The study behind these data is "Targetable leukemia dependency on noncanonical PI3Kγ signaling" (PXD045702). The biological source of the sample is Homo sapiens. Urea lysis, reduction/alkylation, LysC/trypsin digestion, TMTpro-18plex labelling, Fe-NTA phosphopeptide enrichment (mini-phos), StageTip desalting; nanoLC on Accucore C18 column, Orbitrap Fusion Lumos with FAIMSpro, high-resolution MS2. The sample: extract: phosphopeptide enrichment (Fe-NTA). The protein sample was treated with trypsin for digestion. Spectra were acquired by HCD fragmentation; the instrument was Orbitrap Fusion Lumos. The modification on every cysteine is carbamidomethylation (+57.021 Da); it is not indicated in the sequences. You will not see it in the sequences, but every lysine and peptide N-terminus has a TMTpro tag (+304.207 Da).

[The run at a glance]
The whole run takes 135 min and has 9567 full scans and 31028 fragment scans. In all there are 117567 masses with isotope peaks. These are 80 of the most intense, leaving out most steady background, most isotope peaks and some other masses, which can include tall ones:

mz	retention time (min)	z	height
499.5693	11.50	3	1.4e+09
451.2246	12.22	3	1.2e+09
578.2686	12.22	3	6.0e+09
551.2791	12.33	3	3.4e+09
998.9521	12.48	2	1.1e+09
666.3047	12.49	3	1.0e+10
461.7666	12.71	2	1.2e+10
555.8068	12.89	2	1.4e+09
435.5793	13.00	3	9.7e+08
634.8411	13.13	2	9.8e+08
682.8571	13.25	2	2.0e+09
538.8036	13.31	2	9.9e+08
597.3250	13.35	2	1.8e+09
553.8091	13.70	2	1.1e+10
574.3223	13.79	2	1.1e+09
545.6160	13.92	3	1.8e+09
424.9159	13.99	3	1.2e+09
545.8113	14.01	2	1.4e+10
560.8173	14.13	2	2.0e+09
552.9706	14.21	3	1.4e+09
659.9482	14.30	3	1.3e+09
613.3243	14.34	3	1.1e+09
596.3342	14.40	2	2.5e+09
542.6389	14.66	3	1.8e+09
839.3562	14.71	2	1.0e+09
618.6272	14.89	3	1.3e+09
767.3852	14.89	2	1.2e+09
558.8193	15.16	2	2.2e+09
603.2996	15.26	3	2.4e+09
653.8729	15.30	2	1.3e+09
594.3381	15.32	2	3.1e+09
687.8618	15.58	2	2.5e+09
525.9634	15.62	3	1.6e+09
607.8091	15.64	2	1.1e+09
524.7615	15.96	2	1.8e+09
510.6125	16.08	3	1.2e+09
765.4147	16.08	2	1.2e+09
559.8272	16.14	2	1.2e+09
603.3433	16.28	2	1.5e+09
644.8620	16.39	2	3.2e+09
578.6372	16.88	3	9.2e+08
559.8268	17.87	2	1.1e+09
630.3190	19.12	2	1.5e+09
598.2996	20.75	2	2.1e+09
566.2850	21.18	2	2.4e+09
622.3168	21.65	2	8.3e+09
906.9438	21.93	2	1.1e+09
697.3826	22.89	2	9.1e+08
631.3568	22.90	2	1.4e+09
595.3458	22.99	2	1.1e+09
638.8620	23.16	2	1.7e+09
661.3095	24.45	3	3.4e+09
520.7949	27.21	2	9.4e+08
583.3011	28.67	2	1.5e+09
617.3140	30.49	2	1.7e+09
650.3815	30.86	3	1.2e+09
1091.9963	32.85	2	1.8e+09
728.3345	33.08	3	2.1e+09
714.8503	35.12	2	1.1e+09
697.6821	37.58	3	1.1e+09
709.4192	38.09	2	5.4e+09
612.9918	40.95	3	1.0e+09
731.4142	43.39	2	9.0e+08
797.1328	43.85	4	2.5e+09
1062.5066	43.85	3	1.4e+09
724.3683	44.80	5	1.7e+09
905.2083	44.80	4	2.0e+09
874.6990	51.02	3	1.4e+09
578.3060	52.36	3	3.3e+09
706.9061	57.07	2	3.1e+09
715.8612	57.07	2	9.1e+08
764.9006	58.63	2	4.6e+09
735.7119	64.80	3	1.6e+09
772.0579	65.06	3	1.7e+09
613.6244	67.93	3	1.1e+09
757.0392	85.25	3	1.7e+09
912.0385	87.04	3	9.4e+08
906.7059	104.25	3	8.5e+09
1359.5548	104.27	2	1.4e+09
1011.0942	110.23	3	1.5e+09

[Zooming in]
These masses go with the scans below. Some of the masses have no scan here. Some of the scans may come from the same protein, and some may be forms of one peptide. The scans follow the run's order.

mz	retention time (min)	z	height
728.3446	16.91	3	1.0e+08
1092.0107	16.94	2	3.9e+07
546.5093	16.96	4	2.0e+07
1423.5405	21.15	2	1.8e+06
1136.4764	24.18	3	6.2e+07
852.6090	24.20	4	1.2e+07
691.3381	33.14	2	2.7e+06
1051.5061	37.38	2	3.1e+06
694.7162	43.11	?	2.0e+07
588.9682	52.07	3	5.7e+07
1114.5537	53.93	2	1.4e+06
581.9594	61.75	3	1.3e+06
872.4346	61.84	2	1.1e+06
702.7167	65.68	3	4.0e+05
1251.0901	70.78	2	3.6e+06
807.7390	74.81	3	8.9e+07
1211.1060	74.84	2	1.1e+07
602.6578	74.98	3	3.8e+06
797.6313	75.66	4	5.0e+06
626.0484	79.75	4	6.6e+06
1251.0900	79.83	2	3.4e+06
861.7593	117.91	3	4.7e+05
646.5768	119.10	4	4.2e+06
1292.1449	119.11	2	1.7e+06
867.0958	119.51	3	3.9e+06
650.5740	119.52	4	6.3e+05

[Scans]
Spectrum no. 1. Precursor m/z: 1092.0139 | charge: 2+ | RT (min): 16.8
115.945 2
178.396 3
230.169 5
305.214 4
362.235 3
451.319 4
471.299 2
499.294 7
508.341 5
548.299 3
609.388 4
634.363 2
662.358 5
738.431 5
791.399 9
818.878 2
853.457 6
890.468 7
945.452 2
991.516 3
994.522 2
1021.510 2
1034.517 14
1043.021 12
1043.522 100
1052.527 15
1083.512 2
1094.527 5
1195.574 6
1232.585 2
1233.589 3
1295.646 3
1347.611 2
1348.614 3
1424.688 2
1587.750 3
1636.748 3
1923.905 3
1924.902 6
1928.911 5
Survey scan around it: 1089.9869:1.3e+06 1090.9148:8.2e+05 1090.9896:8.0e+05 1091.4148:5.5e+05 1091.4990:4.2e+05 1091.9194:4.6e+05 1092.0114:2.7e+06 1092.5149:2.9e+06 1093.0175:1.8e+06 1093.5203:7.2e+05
Leading candidate: GHYEVTGS[Phospho]DDETGK
Estimated probability: 99%
From: Neuroblast differentiation-associated protein AHNAK (AHNAK, Q09666)
Assignments:
115.945 2 none
178.396 3 none
230.169 5 none
305.214 4 intact tag
362.235 3 b1
451.319 4 y1
471.299 2 a2
499.294 7 b2
508.341 5 y2
548.299 3 none
609.388 4 y3
634.363 2 a3
662.358 5 b3
738.431 5 y4
791.399 9 b4
818.878 2 none
853.457 6 y5
890.468 7 b5
945.452 2 none
991.516 3 b6
994.522 2 none
1021.510 2 none
1034.517 14 none
1043.021 12 precursor-H3PO4++
1043.522 100 none
1052.527 15 none
1083.512 2 none
1094.527 5 y8-H3PO4
1195.574 6 y9-H3PO4
1232.585 2 b9-H3PO4
1233.589 3 b9-H3PO4 isotope
1295.646 3 none
1347.611 2 b10-H3PO4
1348.614 3 b10-H3PO4 isotope
1424.688 2 none
1587.750 3 none
1636.748 3 none
1923.905 3 none
1924.902 6 none
1928.911 5 none

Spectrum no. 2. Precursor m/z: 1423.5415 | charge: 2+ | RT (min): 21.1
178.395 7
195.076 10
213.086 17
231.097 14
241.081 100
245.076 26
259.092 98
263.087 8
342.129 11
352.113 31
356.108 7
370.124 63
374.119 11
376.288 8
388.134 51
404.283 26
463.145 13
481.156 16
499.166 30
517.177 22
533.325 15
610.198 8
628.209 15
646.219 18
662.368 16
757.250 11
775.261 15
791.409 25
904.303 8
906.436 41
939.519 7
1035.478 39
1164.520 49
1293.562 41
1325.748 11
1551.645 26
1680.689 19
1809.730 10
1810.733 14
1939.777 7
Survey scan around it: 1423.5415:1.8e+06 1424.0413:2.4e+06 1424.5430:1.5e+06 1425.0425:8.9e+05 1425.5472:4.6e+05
Leading candidate: VEEEDEEEEEEEEEEEEEED
Estimated probability: 99%
From: High mobility group protein B3 (HMGB3, O15347)
Assignments:
178.395 7 none
195.076 10 none
213.086 17 none
231.097 14 none
241.081 100 none
245.076 26 y2-H2O
259.092 98 none
263.087 8 y2
342.129 11 none
352.113 31 none
356.108 7 none
370.124 63 int(EEE-H2O)
374.119 11 y3-H2O
376.288 8 a1
388.134 51 int(EEE)
404.283 26 b1
463.145 13 none
481.156 16 none
499.166 30 none
517.177 22 int(EEEE)
533.325 15 b2
610.198 8 none
628.209 15 none
646.219 18 none
662.368 16 b3
757.250 11 none
775.261 15 none
791.409 25 b4
904.303 8 none
906.436 41 b5
939.519 7 none
1035.478 39 b6
1164.520 49 b7
1293.562 41 b8
1325.748 11 none
1551.645 26 b10
1680.689 19 b11
1809.730 10 b12
1810.733 14 b12 isotope
1939.777 7 none

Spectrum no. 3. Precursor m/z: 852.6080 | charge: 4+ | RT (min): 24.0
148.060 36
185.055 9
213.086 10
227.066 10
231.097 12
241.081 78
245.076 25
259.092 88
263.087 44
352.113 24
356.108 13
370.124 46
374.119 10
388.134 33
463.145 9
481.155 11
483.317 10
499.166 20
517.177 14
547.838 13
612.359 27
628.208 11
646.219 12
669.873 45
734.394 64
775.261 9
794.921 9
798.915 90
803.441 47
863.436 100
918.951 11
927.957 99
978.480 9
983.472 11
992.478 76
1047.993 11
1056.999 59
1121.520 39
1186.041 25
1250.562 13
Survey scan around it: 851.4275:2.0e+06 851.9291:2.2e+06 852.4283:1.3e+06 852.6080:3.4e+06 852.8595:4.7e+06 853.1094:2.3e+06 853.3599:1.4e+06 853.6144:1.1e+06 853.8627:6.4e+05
Leading candidate: KVEEEDEEEEEEEEEEEEEEDE
Estimated probability: 99%
From: High mobility group protein B3 (HMGB3, O15347)
Assignments:
148.060 36 y1
185.055 9 none
213.086 10 none
227.066 10 none
231.097 12 int(EE-CO)
241.081 78 int(EE-H2O)
245.076 25 y2-H2O
259.092 88 int(EE)
263.087 44 y2
352.113 24 none
356.108 13 none
370.124 46 int(EEE-H2O)
374.119 10 y3-H2O
388.134 33 int(EEE)
463.145 9 none
481.155 11 none
483.317 10 b3++
499.166 20 none
517.177 14 int(EEEE)
547.838 13 b4++
612.359 27 b5++
628.208 11 none
646.219 12 none
669.873 45 b6++
734.394 64 b7++
775.261 9 none
794.921 9 none
798.915 90 b8++
803.441 47 none
863.436 100 b9++
918.951 11 b10-H2O++
927.957 99 b10++
978.480 9 none
983.472 11 b11-H2O++
992.478 76 b11++
1047.993 11 b12-H2O++
1056.999 59 b12++
1121.520 39 b13++
1186.041 25 b14++
1250.562 13 b15++

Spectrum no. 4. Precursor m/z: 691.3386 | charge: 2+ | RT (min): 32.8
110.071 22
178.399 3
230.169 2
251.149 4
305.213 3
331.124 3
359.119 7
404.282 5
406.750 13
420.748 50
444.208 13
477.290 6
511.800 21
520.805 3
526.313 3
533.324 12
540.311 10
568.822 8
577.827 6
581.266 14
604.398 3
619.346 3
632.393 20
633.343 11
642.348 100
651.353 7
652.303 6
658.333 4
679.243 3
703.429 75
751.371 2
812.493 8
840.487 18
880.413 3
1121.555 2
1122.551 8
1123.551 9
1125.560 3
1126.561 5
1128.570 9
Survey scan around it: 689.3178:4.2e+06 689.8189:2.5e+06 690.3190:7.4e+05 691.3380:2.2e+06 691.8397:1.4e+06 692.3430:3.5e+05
Leading candidate: VEVAHIS[Phospho]GGE
Estimated probability: 99%
From: Zinc finger and BTB domain-containing protein 11 (ZBTB11, O95625)
Assignments:
110.071 22 immonium H
178.399 3 none
230.169 2 none
251.149 4 int(HI)
305.213 3 intact tag
331.124 3 y4-H3PO4
359.119 7 none
404.282 5 b1
406.750 13 none
420.748 50 b5++
444.208 13 y5-H3PO4
477.290 6 b6++
511.800 21 b7-H3PO4++
520.805 3 none
526.313 3 none
533.324 12 b2
540.311 10 b8-H3PO4++
568.822 8 b9-H3PO4++
577.827 6 none
581.266 14 y6-H3PO4
604.398 3 a3
619.346 3 none
632.393 20 b3
633.343 11 none
642.348 100 precursor-H3PO4++
651.353 7 none
652.303 6 y7-H3PO4
658.333 4 none
679.243 3 y6
703.429 75 b4
751.371 2 y8-H3PO4
812.493 8 a5
840.487 18 b5
880.413 3 y9-H3PO4
1121.555 2 none
1122.551 8 none
1123.551 9 none
1125.560 3 none
1126.561 5 none
1128.570 9 none

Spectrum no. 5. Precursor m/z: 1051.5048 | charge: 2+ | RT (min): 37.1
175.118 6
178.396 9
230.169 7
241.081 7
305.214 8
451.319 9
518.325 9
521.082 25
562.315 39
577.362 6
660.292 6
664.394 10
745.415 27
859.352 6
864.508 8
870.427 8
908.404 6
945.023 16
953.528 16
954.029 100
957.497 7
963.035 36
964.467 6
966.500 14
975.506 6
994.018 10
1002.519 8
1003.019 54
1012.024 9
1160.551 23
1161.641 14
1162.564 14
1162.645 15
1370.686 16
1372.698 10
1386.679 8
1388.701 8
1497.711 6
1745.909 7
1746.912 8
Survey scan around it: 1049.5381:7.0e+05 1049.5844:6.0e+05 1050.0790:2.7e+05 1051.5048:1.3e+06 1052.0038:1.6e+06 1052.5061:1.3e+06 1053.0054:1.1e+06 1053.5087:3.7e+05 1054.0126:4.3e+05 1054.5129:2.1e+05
Leading candidate: GGVTGS[Phospho]PEASISGS[Phospho]K
Estimated probability: 65%
Not ruled out: GGVT[Phospho]GSPEASISGS[Phospho]K, 15%; GGVTGS[Phospho]PEASIS[Phospho]GSK, 15%
The fragments leave the site open.
From: Neuroblast differentiation-associated protein AHNAK (AHNAK, Q09666)
Assignments for the leading candidate:
175.118 6 none
178.396 9 none
230.169 7 none
241.081 7 none
305.214 8 intact tag
451.319 9 y1
518.325 9 b3
521.082 25 none
562.315 39 none
577.362 6 y3-H3PO4
660.292 6 none
664.394 10 y4-H3PO4
745.415 27 b6-H3PO4
859.352 6 none
864.508 8 y6-H3PO4
870.427 8 none
908.404 6 none
945.023 16 none
953.528 16 none
954.029 100 none
957.497 7 none
963.035 36 none
964.467 6 none
966.500 14 none
975.506 6 none
994.018 10 none
1002.519 8 precursor-H3PO4++
1003.019 54 none
1012.024 9 none
1160.551 23 none
1161.641 14 y9-H3PO4
1162.564 14 y8
1162.645 15 y9-H3PO4 isotope
1370.686 16 none
1372.698 10 none
1386.679 8 none
1388.701 8 none
1497.711 6 none
1745.909 7 none
1746.912 8 none

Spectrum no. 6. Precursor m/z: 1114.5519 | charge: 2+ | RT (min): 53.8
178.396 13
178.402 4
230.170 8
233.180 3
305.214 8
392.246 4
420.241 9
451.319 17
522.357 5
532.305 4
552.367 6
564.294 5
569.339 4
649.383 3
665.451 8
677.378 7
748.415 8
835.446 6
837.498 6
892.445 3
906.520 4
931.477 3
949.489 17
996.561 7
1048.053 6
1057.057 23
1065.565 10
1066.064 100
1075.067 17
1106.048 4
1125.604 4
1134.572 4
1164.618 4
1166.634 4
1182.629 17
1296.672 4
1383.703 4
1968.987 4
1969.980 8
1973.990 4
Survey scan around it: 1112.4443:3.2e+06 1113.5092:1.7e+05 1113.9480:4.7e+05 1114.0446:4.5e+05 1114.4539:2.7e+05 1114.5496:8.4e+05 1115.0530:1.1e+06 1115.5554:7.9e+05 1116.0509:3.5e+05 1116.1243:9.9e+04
Leading candidate: SAS[Phospho]SSWLEGTSTQAK
Estimated probability: 40%
Not ruled out: SASSS[Phospho]WLEGTSTQAK, 25%; SASS[Phospho]SWLEGTSTQAK, 20%
The fragments leave the site open.
From: Protein phosphatase 1 regulatory subunit 12C (PPP1R12C, Q9BZL4)
Assignments for the leading candidate:
178.396 13 none
178.402 4 none
230.170 8 none
233.180 3 none
305.214 8 intact tag
392.246 4 b1
420.241 9 none
451.319 17 y1
522.357 5 y2
532.305 4 b3-H3PO4
552.367 6 none
564.294 5 none
569.339 4 none
649.383 3 none
665.451 8 none
677.378 7 none
748.415 8 none
835.446 6 none
837.498 6 none
892.445 3 b6-H3PO4
906.520 4 none
931.477 3 none
949.489 17 none
996.561 7 y7
1048.053 6 none
1057.057 23 none
1065.565 10 precursor-H3PO4++
1066.064 100 none
1075.067 17 none
1106.048 4 precursor-NH3++
1125.604 4 y8
1134.572 4 b8-H3PO4
1164.618 4 none
1166.634 4 none
1182.629 17 none
1296.672 4 none
1383.703 4 none
1968.987 4 none
1969.980 8 none
1973.990 4 none

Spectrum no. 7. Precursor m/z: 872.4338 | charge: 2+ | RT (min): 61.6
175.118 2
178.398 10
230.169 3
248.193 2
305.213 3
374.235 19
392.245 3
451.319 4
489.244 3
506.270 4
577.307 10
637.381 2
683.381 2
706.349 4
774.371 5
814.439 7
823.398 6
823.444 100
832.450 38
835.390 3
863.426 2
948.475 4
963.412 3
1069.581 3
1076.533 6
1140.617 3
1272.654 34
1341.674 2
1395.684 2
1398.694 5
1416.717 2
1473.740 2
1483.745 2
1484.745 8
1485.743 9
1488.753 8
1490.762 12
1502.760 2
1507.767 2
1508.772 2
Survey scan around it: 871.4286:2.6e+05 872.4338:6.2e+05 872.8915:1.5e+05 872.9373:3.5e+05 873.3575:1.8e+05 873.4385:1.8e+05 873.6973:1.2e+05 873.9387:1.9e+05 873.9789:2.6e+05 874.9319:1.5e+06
Leading candidate: S[Phospho]PVQLEEAPFSR
Estimated probability: 99%
From: Protein phosphatase 1 regulatory subunit 12C (PPP1R12C, Q9BZL4)
Assignments:
175.118 2 y1
178.398 10 none
230.169 3 none
248.193 2 none
305.213 3 intact tag
374.235 19 none
392.245 3 none
451.319 4 none
489.244 3 y4-NH3
506.270 4 y4
577.307 10 y5
637.381 2 none
683.381 2 none
706.349 4 y6
774.371 5 none
814.439 7 none
823.398 6 none
823.444 100 precursor-H3PO4++
832.450 38 none
835.390 3 y7
863.426 2 precursor-H2O++
948.475 4 y8
963.412 3 none
1069.581 3 b7-H3PO4
1076.533 6 y9
1140.617 3 b8-H3PO4
1272.654 34 y11
1341.674 2 none
1395.684 2 none
1398.694 5 none
1416.717 2 none
1473.740 2 none
1483.745 2 none
1484.745 8 none
1485.743 9 none
1488.753 8 none
1490.762 12 none
1502.760 2 none
1507.767 2 none
1508.772 2 none

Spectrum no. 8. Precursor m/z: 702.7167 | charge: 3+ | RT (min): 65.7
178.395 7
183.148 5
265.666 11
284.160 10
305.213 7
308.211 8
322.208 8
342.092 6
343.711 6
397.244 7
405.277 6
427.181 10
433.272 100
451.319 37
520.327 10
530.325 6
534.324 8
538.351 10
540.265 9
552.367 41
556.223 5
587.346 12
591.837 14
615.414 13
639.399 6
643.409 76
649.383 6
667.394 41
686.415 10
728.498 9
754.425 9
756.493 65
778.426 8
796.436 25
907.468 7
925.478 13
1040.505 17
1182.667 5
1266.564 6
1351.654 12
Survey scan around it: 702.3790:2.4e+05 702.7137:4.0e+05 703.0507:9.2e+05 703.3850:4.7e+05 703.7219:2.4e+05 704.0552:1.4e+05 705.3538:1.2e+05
Leading candidate: GPQVS[Phospho]SALNLDTSK at M+1
Estimated probability: 40%
Not ruled out: GPQVSS[Phospho]ALNLDTSK at M+1, 25%
The fragments leave the site open.
From: Neuroblast differentiation-associated protein AHNAK (AHNAK, Q09666), if the peptide is right
Assignments for the leading candidate:
178.395 7 none
183.148 5 none
265.666 11 none
284.160 10 none
305.213 7 intact tag
308.211 8 none
322.208 8 none
342.092 6 none
343.711 6 none
397.244 7 none
405.277 6 none
427.181 10 none
433.272 100 none
451.319 37 y1
520.327 10 none
530.325 6 none
534.324 8 none
538.351 10 y2
540.265 9 none
552.367 41 none
556.223 5 none
587.346 12 b3
591.837 14 none
615.414 13 none
639.399 6 y3
643.409 76 none
649.383 6 none
667.394 41 none
686.415 10 b4
728.498 9 none
754.425 9 y4
756.493 65 none
778.426 8 none
796.436 25 none
907.468 7 none
925.478 13 none
1040.505 17 none
1182.667 5 none
1266.564 6 none
1351.654 12 none

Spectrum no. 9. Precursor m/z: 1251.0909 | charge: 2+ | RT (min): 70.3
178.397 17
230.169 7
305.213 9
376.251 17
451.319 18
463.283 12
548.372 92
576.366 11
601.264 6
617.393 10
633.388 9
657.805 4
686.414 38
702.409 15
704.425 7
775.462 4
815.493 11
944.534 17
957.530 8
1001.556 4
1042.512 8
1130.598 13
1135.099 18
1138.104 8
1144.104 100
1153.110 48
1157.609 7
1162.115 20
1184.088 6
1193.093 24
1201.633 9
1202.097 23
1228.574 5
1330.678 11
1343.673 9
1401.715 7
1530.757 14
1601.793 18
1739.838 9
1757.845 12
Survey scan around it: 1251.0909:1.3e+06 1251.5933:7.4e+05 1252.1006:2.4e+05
Leading candidate: ASLGS[Phospho]LEGEAEAEASS[Phospho]PK
Estimated probability: 95%
From: Neuroblast differentiation-associated protein AHNAK (AHNAK, Q09666)
Assignments:
178.397 17 none
230.169 7 none
305.213 9 intact tag
376.251 17 b1
451.319 18 y1
463.283 12 b2
548.372 92 y2
576.366 11 b3
601.264 6 none
617.393 10 y3-H3PO4
633.388 9 b4
657.805 4 none
686.414 38 none
702.409 15 b5-H3PO4
704.425 7 y4-H3PO4
775.462 4 y5-H3PO4
815.493 11 b6-H3PO4
944.534 17 b7-H3PO4
957.530 8 none
1001.556 4 b8-H3PO4
1042.512 8 b7
1130.598 13 b9-H3PO4
1135.099 18 none
1138.104 8 none
1144.104 100 none
1153.110 48 none
1157.609 7 none
1162.115 20 none
1184.088 6 none
1193.093 24 none
1201.633 9 b10-H3PO4
1202.097 23 precursor-H3PO4++
1228.574 5 b9
1330.678 11 b11-H3PO4
1343.673 9 none
1401.715 7 b12-H3PO4
1530.757 14 b13-H3PO4
1601.793 18 b14-H3PO4
1739.838 9 none
1757.845 12 none

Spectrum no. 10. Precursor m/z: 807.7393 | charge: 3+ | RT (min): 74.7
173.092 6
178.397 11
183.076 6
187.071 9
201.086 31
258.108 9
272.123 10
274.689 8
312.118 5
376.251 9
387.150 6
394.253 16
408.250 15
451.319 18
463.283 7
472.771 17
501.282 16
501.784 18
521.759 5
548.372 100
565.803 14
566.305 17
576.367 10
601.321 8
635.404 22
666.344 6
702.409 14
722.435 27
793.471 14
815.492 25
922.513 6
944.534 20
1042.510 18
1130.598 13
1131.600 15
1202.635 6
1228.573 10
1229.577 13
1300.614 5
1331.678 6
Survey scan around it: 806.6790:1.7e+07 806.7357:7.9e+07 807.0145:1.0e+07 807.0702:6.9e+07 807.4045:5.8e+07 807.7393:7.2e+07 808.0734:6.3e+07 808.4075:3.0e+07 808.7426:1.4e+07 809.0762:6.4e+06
Compared with scan 9, the neutral mass is about 79.97 Da lighter. The peaks in common include scan 9's b1, b2, b3, b7, b9, y1 and y2.
Leading candidate: ASLGS[Phospho]LEGEAEAEASSPK
Estimated probability: 99%
From: Neuroblast differentiation-associated protein AHNAK (AHNAK, Q09666)
Assignments:
173.092 6 int(EA-CO)
178.397 11 none
183.076 6 int(EA-H2O)
187.071 9 int(EG)
201.086 31 int(EA)
258.108 9 int(GEA)
272.123 10 int(AEA)
274.689 8 y2++
312.118 5 none
376.251 9 b1
387.150 6 int(EGEA)
394.253 16 none
408.250 15 none
451.319 18 y1
463.283 7 b2
472.771 17 none
501.282 16 none
501.784 18 none
521.759 5 none
548.372 100 y2
565.803 14 none
566.305 17 none
576.367 10 b3
601.321 8 none
635.404 22 y3
666.344 6 none
702.409 14 b5-H3PO4
722.435 27 y4
793.471 14 y5
815.492 25 b6-H3PO4
922.513 6 y6
944.534 20 b7-H3PO4
1042.510 18 b7
1130.598 13 b9-H3PO4
1131.600 15 b9-H3PO4 isotope
1202.635 6 none
1228.573 10 b9
1229.577 13 b9 isotope
1300.614 5 none
1331.678 6 none

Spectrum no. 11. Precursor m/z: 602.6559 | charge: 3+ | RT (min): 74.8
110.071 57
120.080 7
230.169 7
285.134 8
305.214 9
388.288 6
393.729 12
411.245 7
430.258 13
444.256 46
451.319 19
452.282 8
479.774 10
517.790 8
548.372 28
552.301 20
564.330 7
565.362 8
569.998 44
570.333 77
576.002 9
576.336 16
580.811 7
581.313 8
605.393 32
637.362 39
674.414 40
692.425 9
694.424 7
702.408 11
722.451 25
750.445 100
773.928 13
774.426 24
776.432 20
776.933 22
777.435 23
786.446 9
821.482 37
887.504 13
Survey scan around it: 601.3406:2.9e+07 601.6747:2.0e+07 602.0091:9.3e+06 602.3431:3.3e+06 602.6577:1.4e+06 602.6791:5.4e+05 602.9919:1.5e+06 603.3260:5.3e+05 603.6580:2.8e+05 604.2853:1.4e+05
Leading candidate: FAGGLHFS[Phospho]GPK
Estimated probability: 99%
From: Neuroblast differentiation-associated protein AHNAK (AHNAK, Q09666)
Assignments:
110.071 57 immonium H
120.080 7 immonium F
230.169 7 none
285.134 8 int(HF)
305.214 9 intact tag
388.288 6 none
393.729 12 none
411.245 7 y5-H3PO4++
430.258 13 none
444.256 46 b6++
451.319 19 y1
452.282 8 b1
479.774 10 y6-H3PO4++
517.790 8 b7++
548.372 28 y2
552.301 20 b8-H3PO4++
564.330 7 none
565.362 8 none
569.998 44 precursor-H3PO4+++
570.333 77 precursor-H3PO4+++ isotope
576.002 9 none
576.336 16 none
580.811 7 b9-H3PO4++
581.313 8 b9-H3PO4++ isotope
605.393 32 y3
637.362 39 b4
674.414 40 y4-H3PO4
692.425 9 none
694.424 7 none
702.408 11 none
722.451 25 a5
750.445 100 b5
773.928 13 none
774.426 24 none
776.432 20 none
776.933 22 none
777.435 23 none
786.446 9 none
821.482 37 y5-H3PO4
887.504 13 b6

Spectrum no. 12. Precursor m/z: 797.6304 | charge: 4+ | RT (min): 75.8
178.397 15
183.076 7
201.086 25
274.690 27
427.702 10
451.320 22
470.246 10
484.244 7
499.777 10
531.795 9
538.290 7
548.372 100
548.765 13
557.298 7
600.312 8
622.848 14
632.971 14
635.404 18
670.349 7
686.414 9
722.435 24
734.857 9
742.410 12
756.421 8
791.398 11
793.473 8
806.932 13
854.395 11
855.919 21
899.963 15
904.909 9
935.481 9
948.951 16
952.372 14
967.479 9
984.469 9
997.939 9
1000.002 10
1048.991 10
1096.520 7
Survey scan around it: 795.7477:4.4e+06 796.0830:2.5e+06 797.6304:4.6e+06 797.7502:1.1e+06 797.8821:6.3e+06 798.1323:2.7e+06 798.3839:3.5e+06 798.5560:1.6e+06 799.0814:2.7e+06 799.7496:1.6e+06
Leading candidate: SS[Phospho]KAS[Phospho]LGS[Phospho]LEGEAEAEASSPK
Estimated probability: 45%
Not ruled out: S[Phospho]SKAS[Phospho]LGS[Phospho]LEGEAEAEASSPK, 40%; S[Phospho]S[Phospho]KASLGS[Phospho]LEGEAEAEASSPK, 5%
The fragments leave the site open.
From: Neuroblast differentiation-associated protein AHNAK (AHNAK, Q09666)
Assignments for the leading candidate:
178.397 15 none
183.076 7 int(EA-H2O)
201.086 25 int(EA)
274.690 27 y2++
427.702 10 none
451.320 22 y1
470.246 10 none
484.244 7 none
499.777 10 none
531.795 9 b4++
538.290 7 none
548.372 100 y2
548.765 13 none
557.298 7 none
600.312 8 none
622.848 14 b6-H3PO4++
632.971 14 none
635.404 18 y3
670.349 7 none
686.414 9 none
722.435 24 y4
734.857 9 b8-H3PO4++
742.410 12 none
756.421 8 none
791.398 11 b9-H3PO4++
793.473 8 y5
806.932 13 none
854.395 11 none
855.919 21 b10-H3PO4++
899.963 15 none
904.909 9 b10++
935.481 9 none
948.951 16 b12-H3PO4++
952.372 14 none
967.479 9 none
984.469 9 b13-H3PO4++
997.939 9 b12++
1000.002 10 none
1048.991 10 b14-H3PO4++
1096.520 7 none

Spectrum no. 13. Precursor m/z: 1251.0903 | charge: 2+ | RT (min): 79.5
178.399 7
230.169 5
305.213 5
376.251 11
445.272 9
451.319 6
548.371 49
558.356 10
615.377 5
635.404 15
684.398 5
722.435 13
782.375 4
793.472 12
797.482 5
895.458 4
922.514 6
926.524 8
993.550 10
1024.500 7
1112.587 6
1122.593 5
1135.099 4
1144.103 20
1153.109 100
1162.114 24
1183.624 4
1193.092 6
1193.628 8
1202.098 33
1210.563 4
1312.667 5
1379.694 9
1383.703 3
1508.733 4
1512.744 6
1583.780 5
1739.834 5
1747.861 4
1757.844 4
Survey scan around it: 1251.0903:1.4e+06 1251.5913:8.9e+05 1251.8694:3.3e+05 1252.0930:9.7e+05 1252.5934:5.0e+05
Same precursor as scan 9, but 9 min later. A modification may sit on another residue here, which would move the fragments between the two sites. Shared peaks include that scan's b1, y1 and y2.
Leading candidate: AS[Phospho]LGS[Phospho]LEGEAEAEASSPK
Estimated probability: 99%
From: Neuroblast differentiation-associated protein AHNAK (AHNAK, Q09666)
Assignments:
178.399 7 none
230.169 5 none
305.213 5 intact tag
376.251 11 b1
445.272 9 b2-H3PO4
451.319 6 y1
548.371 49 y2
558.356 10 b3-H3PO4
615.377 5 b4-H3PO4
635.404 15 y3
684.398 5 none
722.435 13 y4
782.375 4 b5-H3PO4
793.472 12 y5
797.482 5 none
895.458 4 b6-H3PO4
922.514 6 y6
926.524 8 none
993.550 10 y7
1024.500 7 b7-H3PO4
1112.587 6 none
1122.593 5 y8
1135.099 4 none
1144.103 20 none
1153.109 100 none
1162.114 24 none
1183.624 4 none
1193.092 6 none
1193.628 8 y9
1202.098 33 precursor-H3PO4++
1210.563 4 b9-H3PO4
1312.667 5 none
1379.694 9 y11
1383.703 3 none
1508.733 4 y12
1512.744 6 none
1583.780 5 none
1739.834 5 none
1747.861 4 y15-H3PO4
1757.844 4 none

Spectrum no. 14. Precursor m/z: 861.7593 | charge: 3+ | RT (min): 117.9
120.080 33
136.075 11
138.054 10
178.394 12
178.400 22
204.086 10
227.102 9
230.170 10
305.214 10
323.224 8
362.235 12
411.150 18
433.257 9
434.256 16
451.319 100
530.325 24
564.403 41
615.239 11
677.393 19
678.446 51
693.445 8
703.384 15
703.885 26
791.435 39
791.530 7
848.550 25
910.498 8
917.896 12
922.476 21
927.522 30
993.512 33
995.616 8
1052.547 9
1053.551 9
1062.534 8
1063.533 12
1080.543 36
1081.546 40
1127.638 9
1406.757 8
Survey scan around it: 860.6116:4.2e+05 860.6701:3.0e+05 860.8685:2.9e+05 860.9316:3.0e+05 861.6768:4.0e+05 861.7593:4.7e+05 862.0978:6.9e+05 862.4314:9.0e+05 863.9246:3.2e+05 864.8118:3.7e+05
Leading candidate: GPAFNMASPES[Phospho]DFGINLK
Estimated probability: 85%
Not ruled out: GPAFNMAS[Phospho]PESDFGINLK, 5%
The fragments leave the site open.
From: Neuroblast differentiation-associated protein AHNAK (AHNAK, Q09666)
Assignments for the leading candidate:
120.080 33 immonium F
136.075 11 none
138.054 10 none
178.394 12 none
178.400 22 none
204.086 10 none
227.102 9 int(PE)
230.170 10 none
305.214 10 intact tag
323.224 8 none
362.235 12 b1
411.150 18 none
433.257 9 none
434.256 16 none
451.319 100 y1
530.325 24 b3
564.403 41 y2
615.239 11 none
677.393 19 b4
678.446 51 y3
693.445 8 none
703.384 15 y10-H3PO4++
703.885 26 none
791.435 39 b5
791.530 7 y4
848.550 25 y5
910.498 8 none
917.896 12 none
922.476 21 b6
927.522 30 none
993.512 33 b7
995.616 8 y6
1052.547 9 a8
1053.551 9 a8 isotope
1062.534 8 b8-H2O
1063.533 12 none
1080.543 36 b8
1081.546 40 b8 isotope
1127.638 9 none
1406.757 8 none

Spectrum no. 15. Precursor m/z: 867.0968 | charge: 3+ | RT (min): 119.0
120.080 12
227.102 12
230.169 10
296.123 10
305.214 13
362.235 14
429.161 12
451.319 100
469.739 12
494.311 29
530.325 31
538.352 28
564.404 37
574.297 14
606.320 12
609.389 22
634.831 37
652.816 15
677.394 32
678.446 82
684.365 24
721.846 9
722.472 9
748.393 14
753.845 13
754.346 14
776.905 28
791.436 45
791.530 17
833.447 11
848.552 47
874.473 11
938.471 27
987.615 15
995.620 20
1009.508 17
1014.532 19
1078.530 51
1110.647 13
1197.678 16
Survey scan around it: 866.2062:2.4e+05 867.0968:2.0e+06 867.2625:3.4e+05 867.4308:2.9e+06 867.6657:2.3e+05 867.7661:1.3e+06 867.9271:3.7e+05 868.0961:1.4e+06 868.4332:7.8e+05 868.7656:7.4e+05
Compared with scan 14, this peptide measures about 16.01 Da heavier. Shared peaks include that scan's b4, b5, y1, y2, y3, y4, y5 and y6. Shifted by that mass: scan 14's b6 to 938.471, b7 to 1009.508.
Leading candidate: GPAFNM[Oxidation]AS[Phospho]PESDFGINLK
Estimated probability: 99%
From: Neuroblast differentiation-associated protein AHNAK (AHNAK, Q09666)
Assignments:
120.080 12 immonium F
227.102 12 int(PE)
230.169 10 none
296.123 10 none
305.214 13 intact tag
362.235 14 b1
429.161 12 int(PESD)
451.319 100 y1
469.739 12 none
494.311 29 none
530.325 31 b3
538.352 28 none
564.404 37 y2
574.297 14 none
606.320 12 none
609.389 22 none
634.831 37 none
652.816 15 none
677.394 32 b4
678.446 82 y3
684.365 24 none
721.846 9 none
722.472 9 none
748.393 14 none
753.845 13 none
754.346 14 none
776.905 28 none
791.436 45 b5
791.530 17 y4
833.447 11 none
848.552 47 y5
874.473 11 b6-CH4SO
938.471 27 b6
987.615 15 none
995.620 20 y6
1009.508 17 b7
1014.532 19 none
1078.530 51 b8-H3PO4
1110.647 13 y7
1197.678 16 y8

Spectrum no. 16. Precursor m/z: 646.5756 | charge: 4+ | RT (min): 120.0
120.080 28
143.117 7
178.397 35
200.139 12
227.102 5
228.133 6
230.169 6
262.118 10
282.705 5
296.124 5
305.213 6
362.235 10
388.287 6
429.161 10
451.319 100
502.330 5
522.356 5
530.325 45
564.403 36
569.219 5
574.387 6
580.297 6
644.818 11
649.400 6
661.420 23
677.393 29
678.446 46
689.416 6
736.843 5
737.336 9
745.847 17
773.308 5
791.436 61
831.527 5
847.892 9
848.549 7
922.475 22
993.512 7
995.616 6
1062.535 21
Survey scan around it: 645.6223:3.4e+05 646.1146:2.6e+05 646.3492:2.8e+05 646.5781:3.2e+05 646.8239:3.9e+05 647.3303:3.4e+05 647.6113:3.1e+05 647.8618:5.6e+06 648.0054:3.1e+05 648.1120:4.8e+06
Same neutral mass as scan 14, in a different charge state, but 2 min later. A modification may sit on another residue here, which would move the fragments between the two sites. The peaks in common include that scan's b5, b6, b7, y1, y2, y3, y5 and y6.
Leading candidate: GPAFNMAS[Phospho]PESDFGINLK
Estimated probability: 99%
From: Neuroblast differentiation-associated protein AHNAK (AHNAK, Q09666)
Assignments:
120.080 28 immonium F
143.117 7 none
178.397 35 none
200.139 12 int(IN-CO)
227.102 5 int(PE)
228.133 6 int(IN)
230.169 6 none
262.118 10 int(FN)
282.705 5 y2++
296.124 5 none
305.213 6 intact tag
362.235 10 b1
388.287 6 none
429.161 10 int(PESD)
451.319 100 y1
502.330 5 a3
522.356 5 none
530.325 45 b3
564.403 36 y2
569.219 5 none
574.387 6 none
580.297 6 none
644.818 11 none
649.400 6 a4
661.420 23 y3-NH3
677.393 29 b4
678.446 46 y3
689.416 6 none
736.843 5 none
737.336 9 none
745.847 17 none
773.308 5 none
791.436 61 b5
831.527 5 y5-NH3
847.892 9 none
848.549 7 y5
922.475 22 b6
993.512 7 b7
995.616 6 y6
1062.535 21 b8-H3PO4

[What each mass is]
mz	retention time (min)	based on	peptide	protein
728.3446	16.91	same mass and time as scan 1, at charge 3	GHYEVTGS[Phospho]DDETGK	AHNAK
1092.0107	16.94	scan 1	GHYEVTGS[Phospho]DDETGK	AHNAK
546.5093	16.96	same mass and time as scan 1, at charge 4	GHYEVTGS[Phospho]DDETGK	AHNAK
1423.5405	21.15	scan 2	VEEEDEEEEEEEEEEEEEED	HMGB3
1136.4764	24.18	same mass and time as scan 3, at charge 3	KVEEEDEEEEEEEEEEEEEEDE	HMGB3
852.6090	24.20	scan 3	KVEEEDEEEEEEEEEEEEEEDE	HMGB3
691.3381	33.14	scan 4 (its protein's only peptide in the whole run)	VEVAHIS[Phospho]GGE	ZBTB11 (rests on one peptide)
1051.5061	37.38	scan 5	GGVTGS[Phospho]PEASISGS[Phospho]K (site uncertain)	AHNAK
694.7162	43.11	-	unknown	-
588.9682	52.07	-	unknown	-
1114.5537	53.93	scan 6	SAS[Phospho]SSWLEGTSTQAK (site uncertain)	PPP1R12C
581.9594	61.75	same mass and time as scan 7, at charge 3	S[Phospho]PVQLEEAPFSR	PPP1R12C
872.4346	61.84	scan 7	S[Phospho]PVQLEEAPFSR	PPP1R12C
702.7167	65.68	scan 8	GPQVS[Phospho]SALNLDTSK at M+1 (only a guess)	AHNAK, if the peptide is right
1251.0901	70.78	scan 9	ASLGS[Phospho]LEGEAEAEASS[Phospho]PK	AHNAK
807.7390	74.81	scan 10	ASLGS[Phospho]LEGEAEAEASSPK	AHNAK
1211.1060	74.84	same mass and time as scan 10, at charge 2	ASLGS[Phospho]LEGEAEAEASSPK	AHNAK
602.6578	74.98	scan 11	FAGGLHFS[Phospho]GPK	AHNAK
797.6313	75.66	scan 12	SS[Phospho]KAS[Phospho]LGS[Phospho]LEGEAEAEASSPK (site uncertain)	AHNAK
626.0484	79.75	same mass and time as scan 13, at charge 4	AS[Phospho]LGS[Phospho]LEGEAEAEASSPK	AHNAK
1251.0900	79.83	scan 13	AS[Phospho]LGS[Phospho]LEGEAEAEASSPK	AHNAK
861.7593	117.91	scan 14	GPAFNMASPES[Phospho]DFGINLK (site uncertain)	AHNAK
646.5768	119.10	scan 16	GPAFNMAS[Phospho]PESDFGINLK	AHNAK
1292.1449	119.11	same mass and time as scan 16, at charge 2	GPAFNMAS[Phospho]PESDFGINLK	AHNAK
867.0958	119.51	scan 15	GPAFNM[Oxidation]AS[Phospho]PESDFGINLK	AHNAK
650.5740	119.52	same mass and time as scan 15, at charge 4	GPAFNM[Oxidation]AS[Phospho]PESDFGINLK	AHNAK

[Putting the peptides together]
- Scans 1, 5, 9, 10, 11, 12, 13, 14, 15 and 16: 6 peptides of Neuroblast differentiation-associated protein AHNAK (AHNAK, Q09666). These scans cover residues 5545-5562, 5613-5623, 5726-5740, 5745-5765 and 5834-5847 of its 5890 residues. Scan 8 may belong here too.
- Scans 2 and 3: 2 peptides of High mobility group protein B3 (HMGB3, O15347). These scans cover residues 179-200 of its 200 residues.
- Scans 6 and 7: 2 peptides of Protein phosphatase 1 regulatory subunit 12C (PPP1R12C, Q9BZL4). These scans cover residues 407-418 and 450-464 of its 782 residues.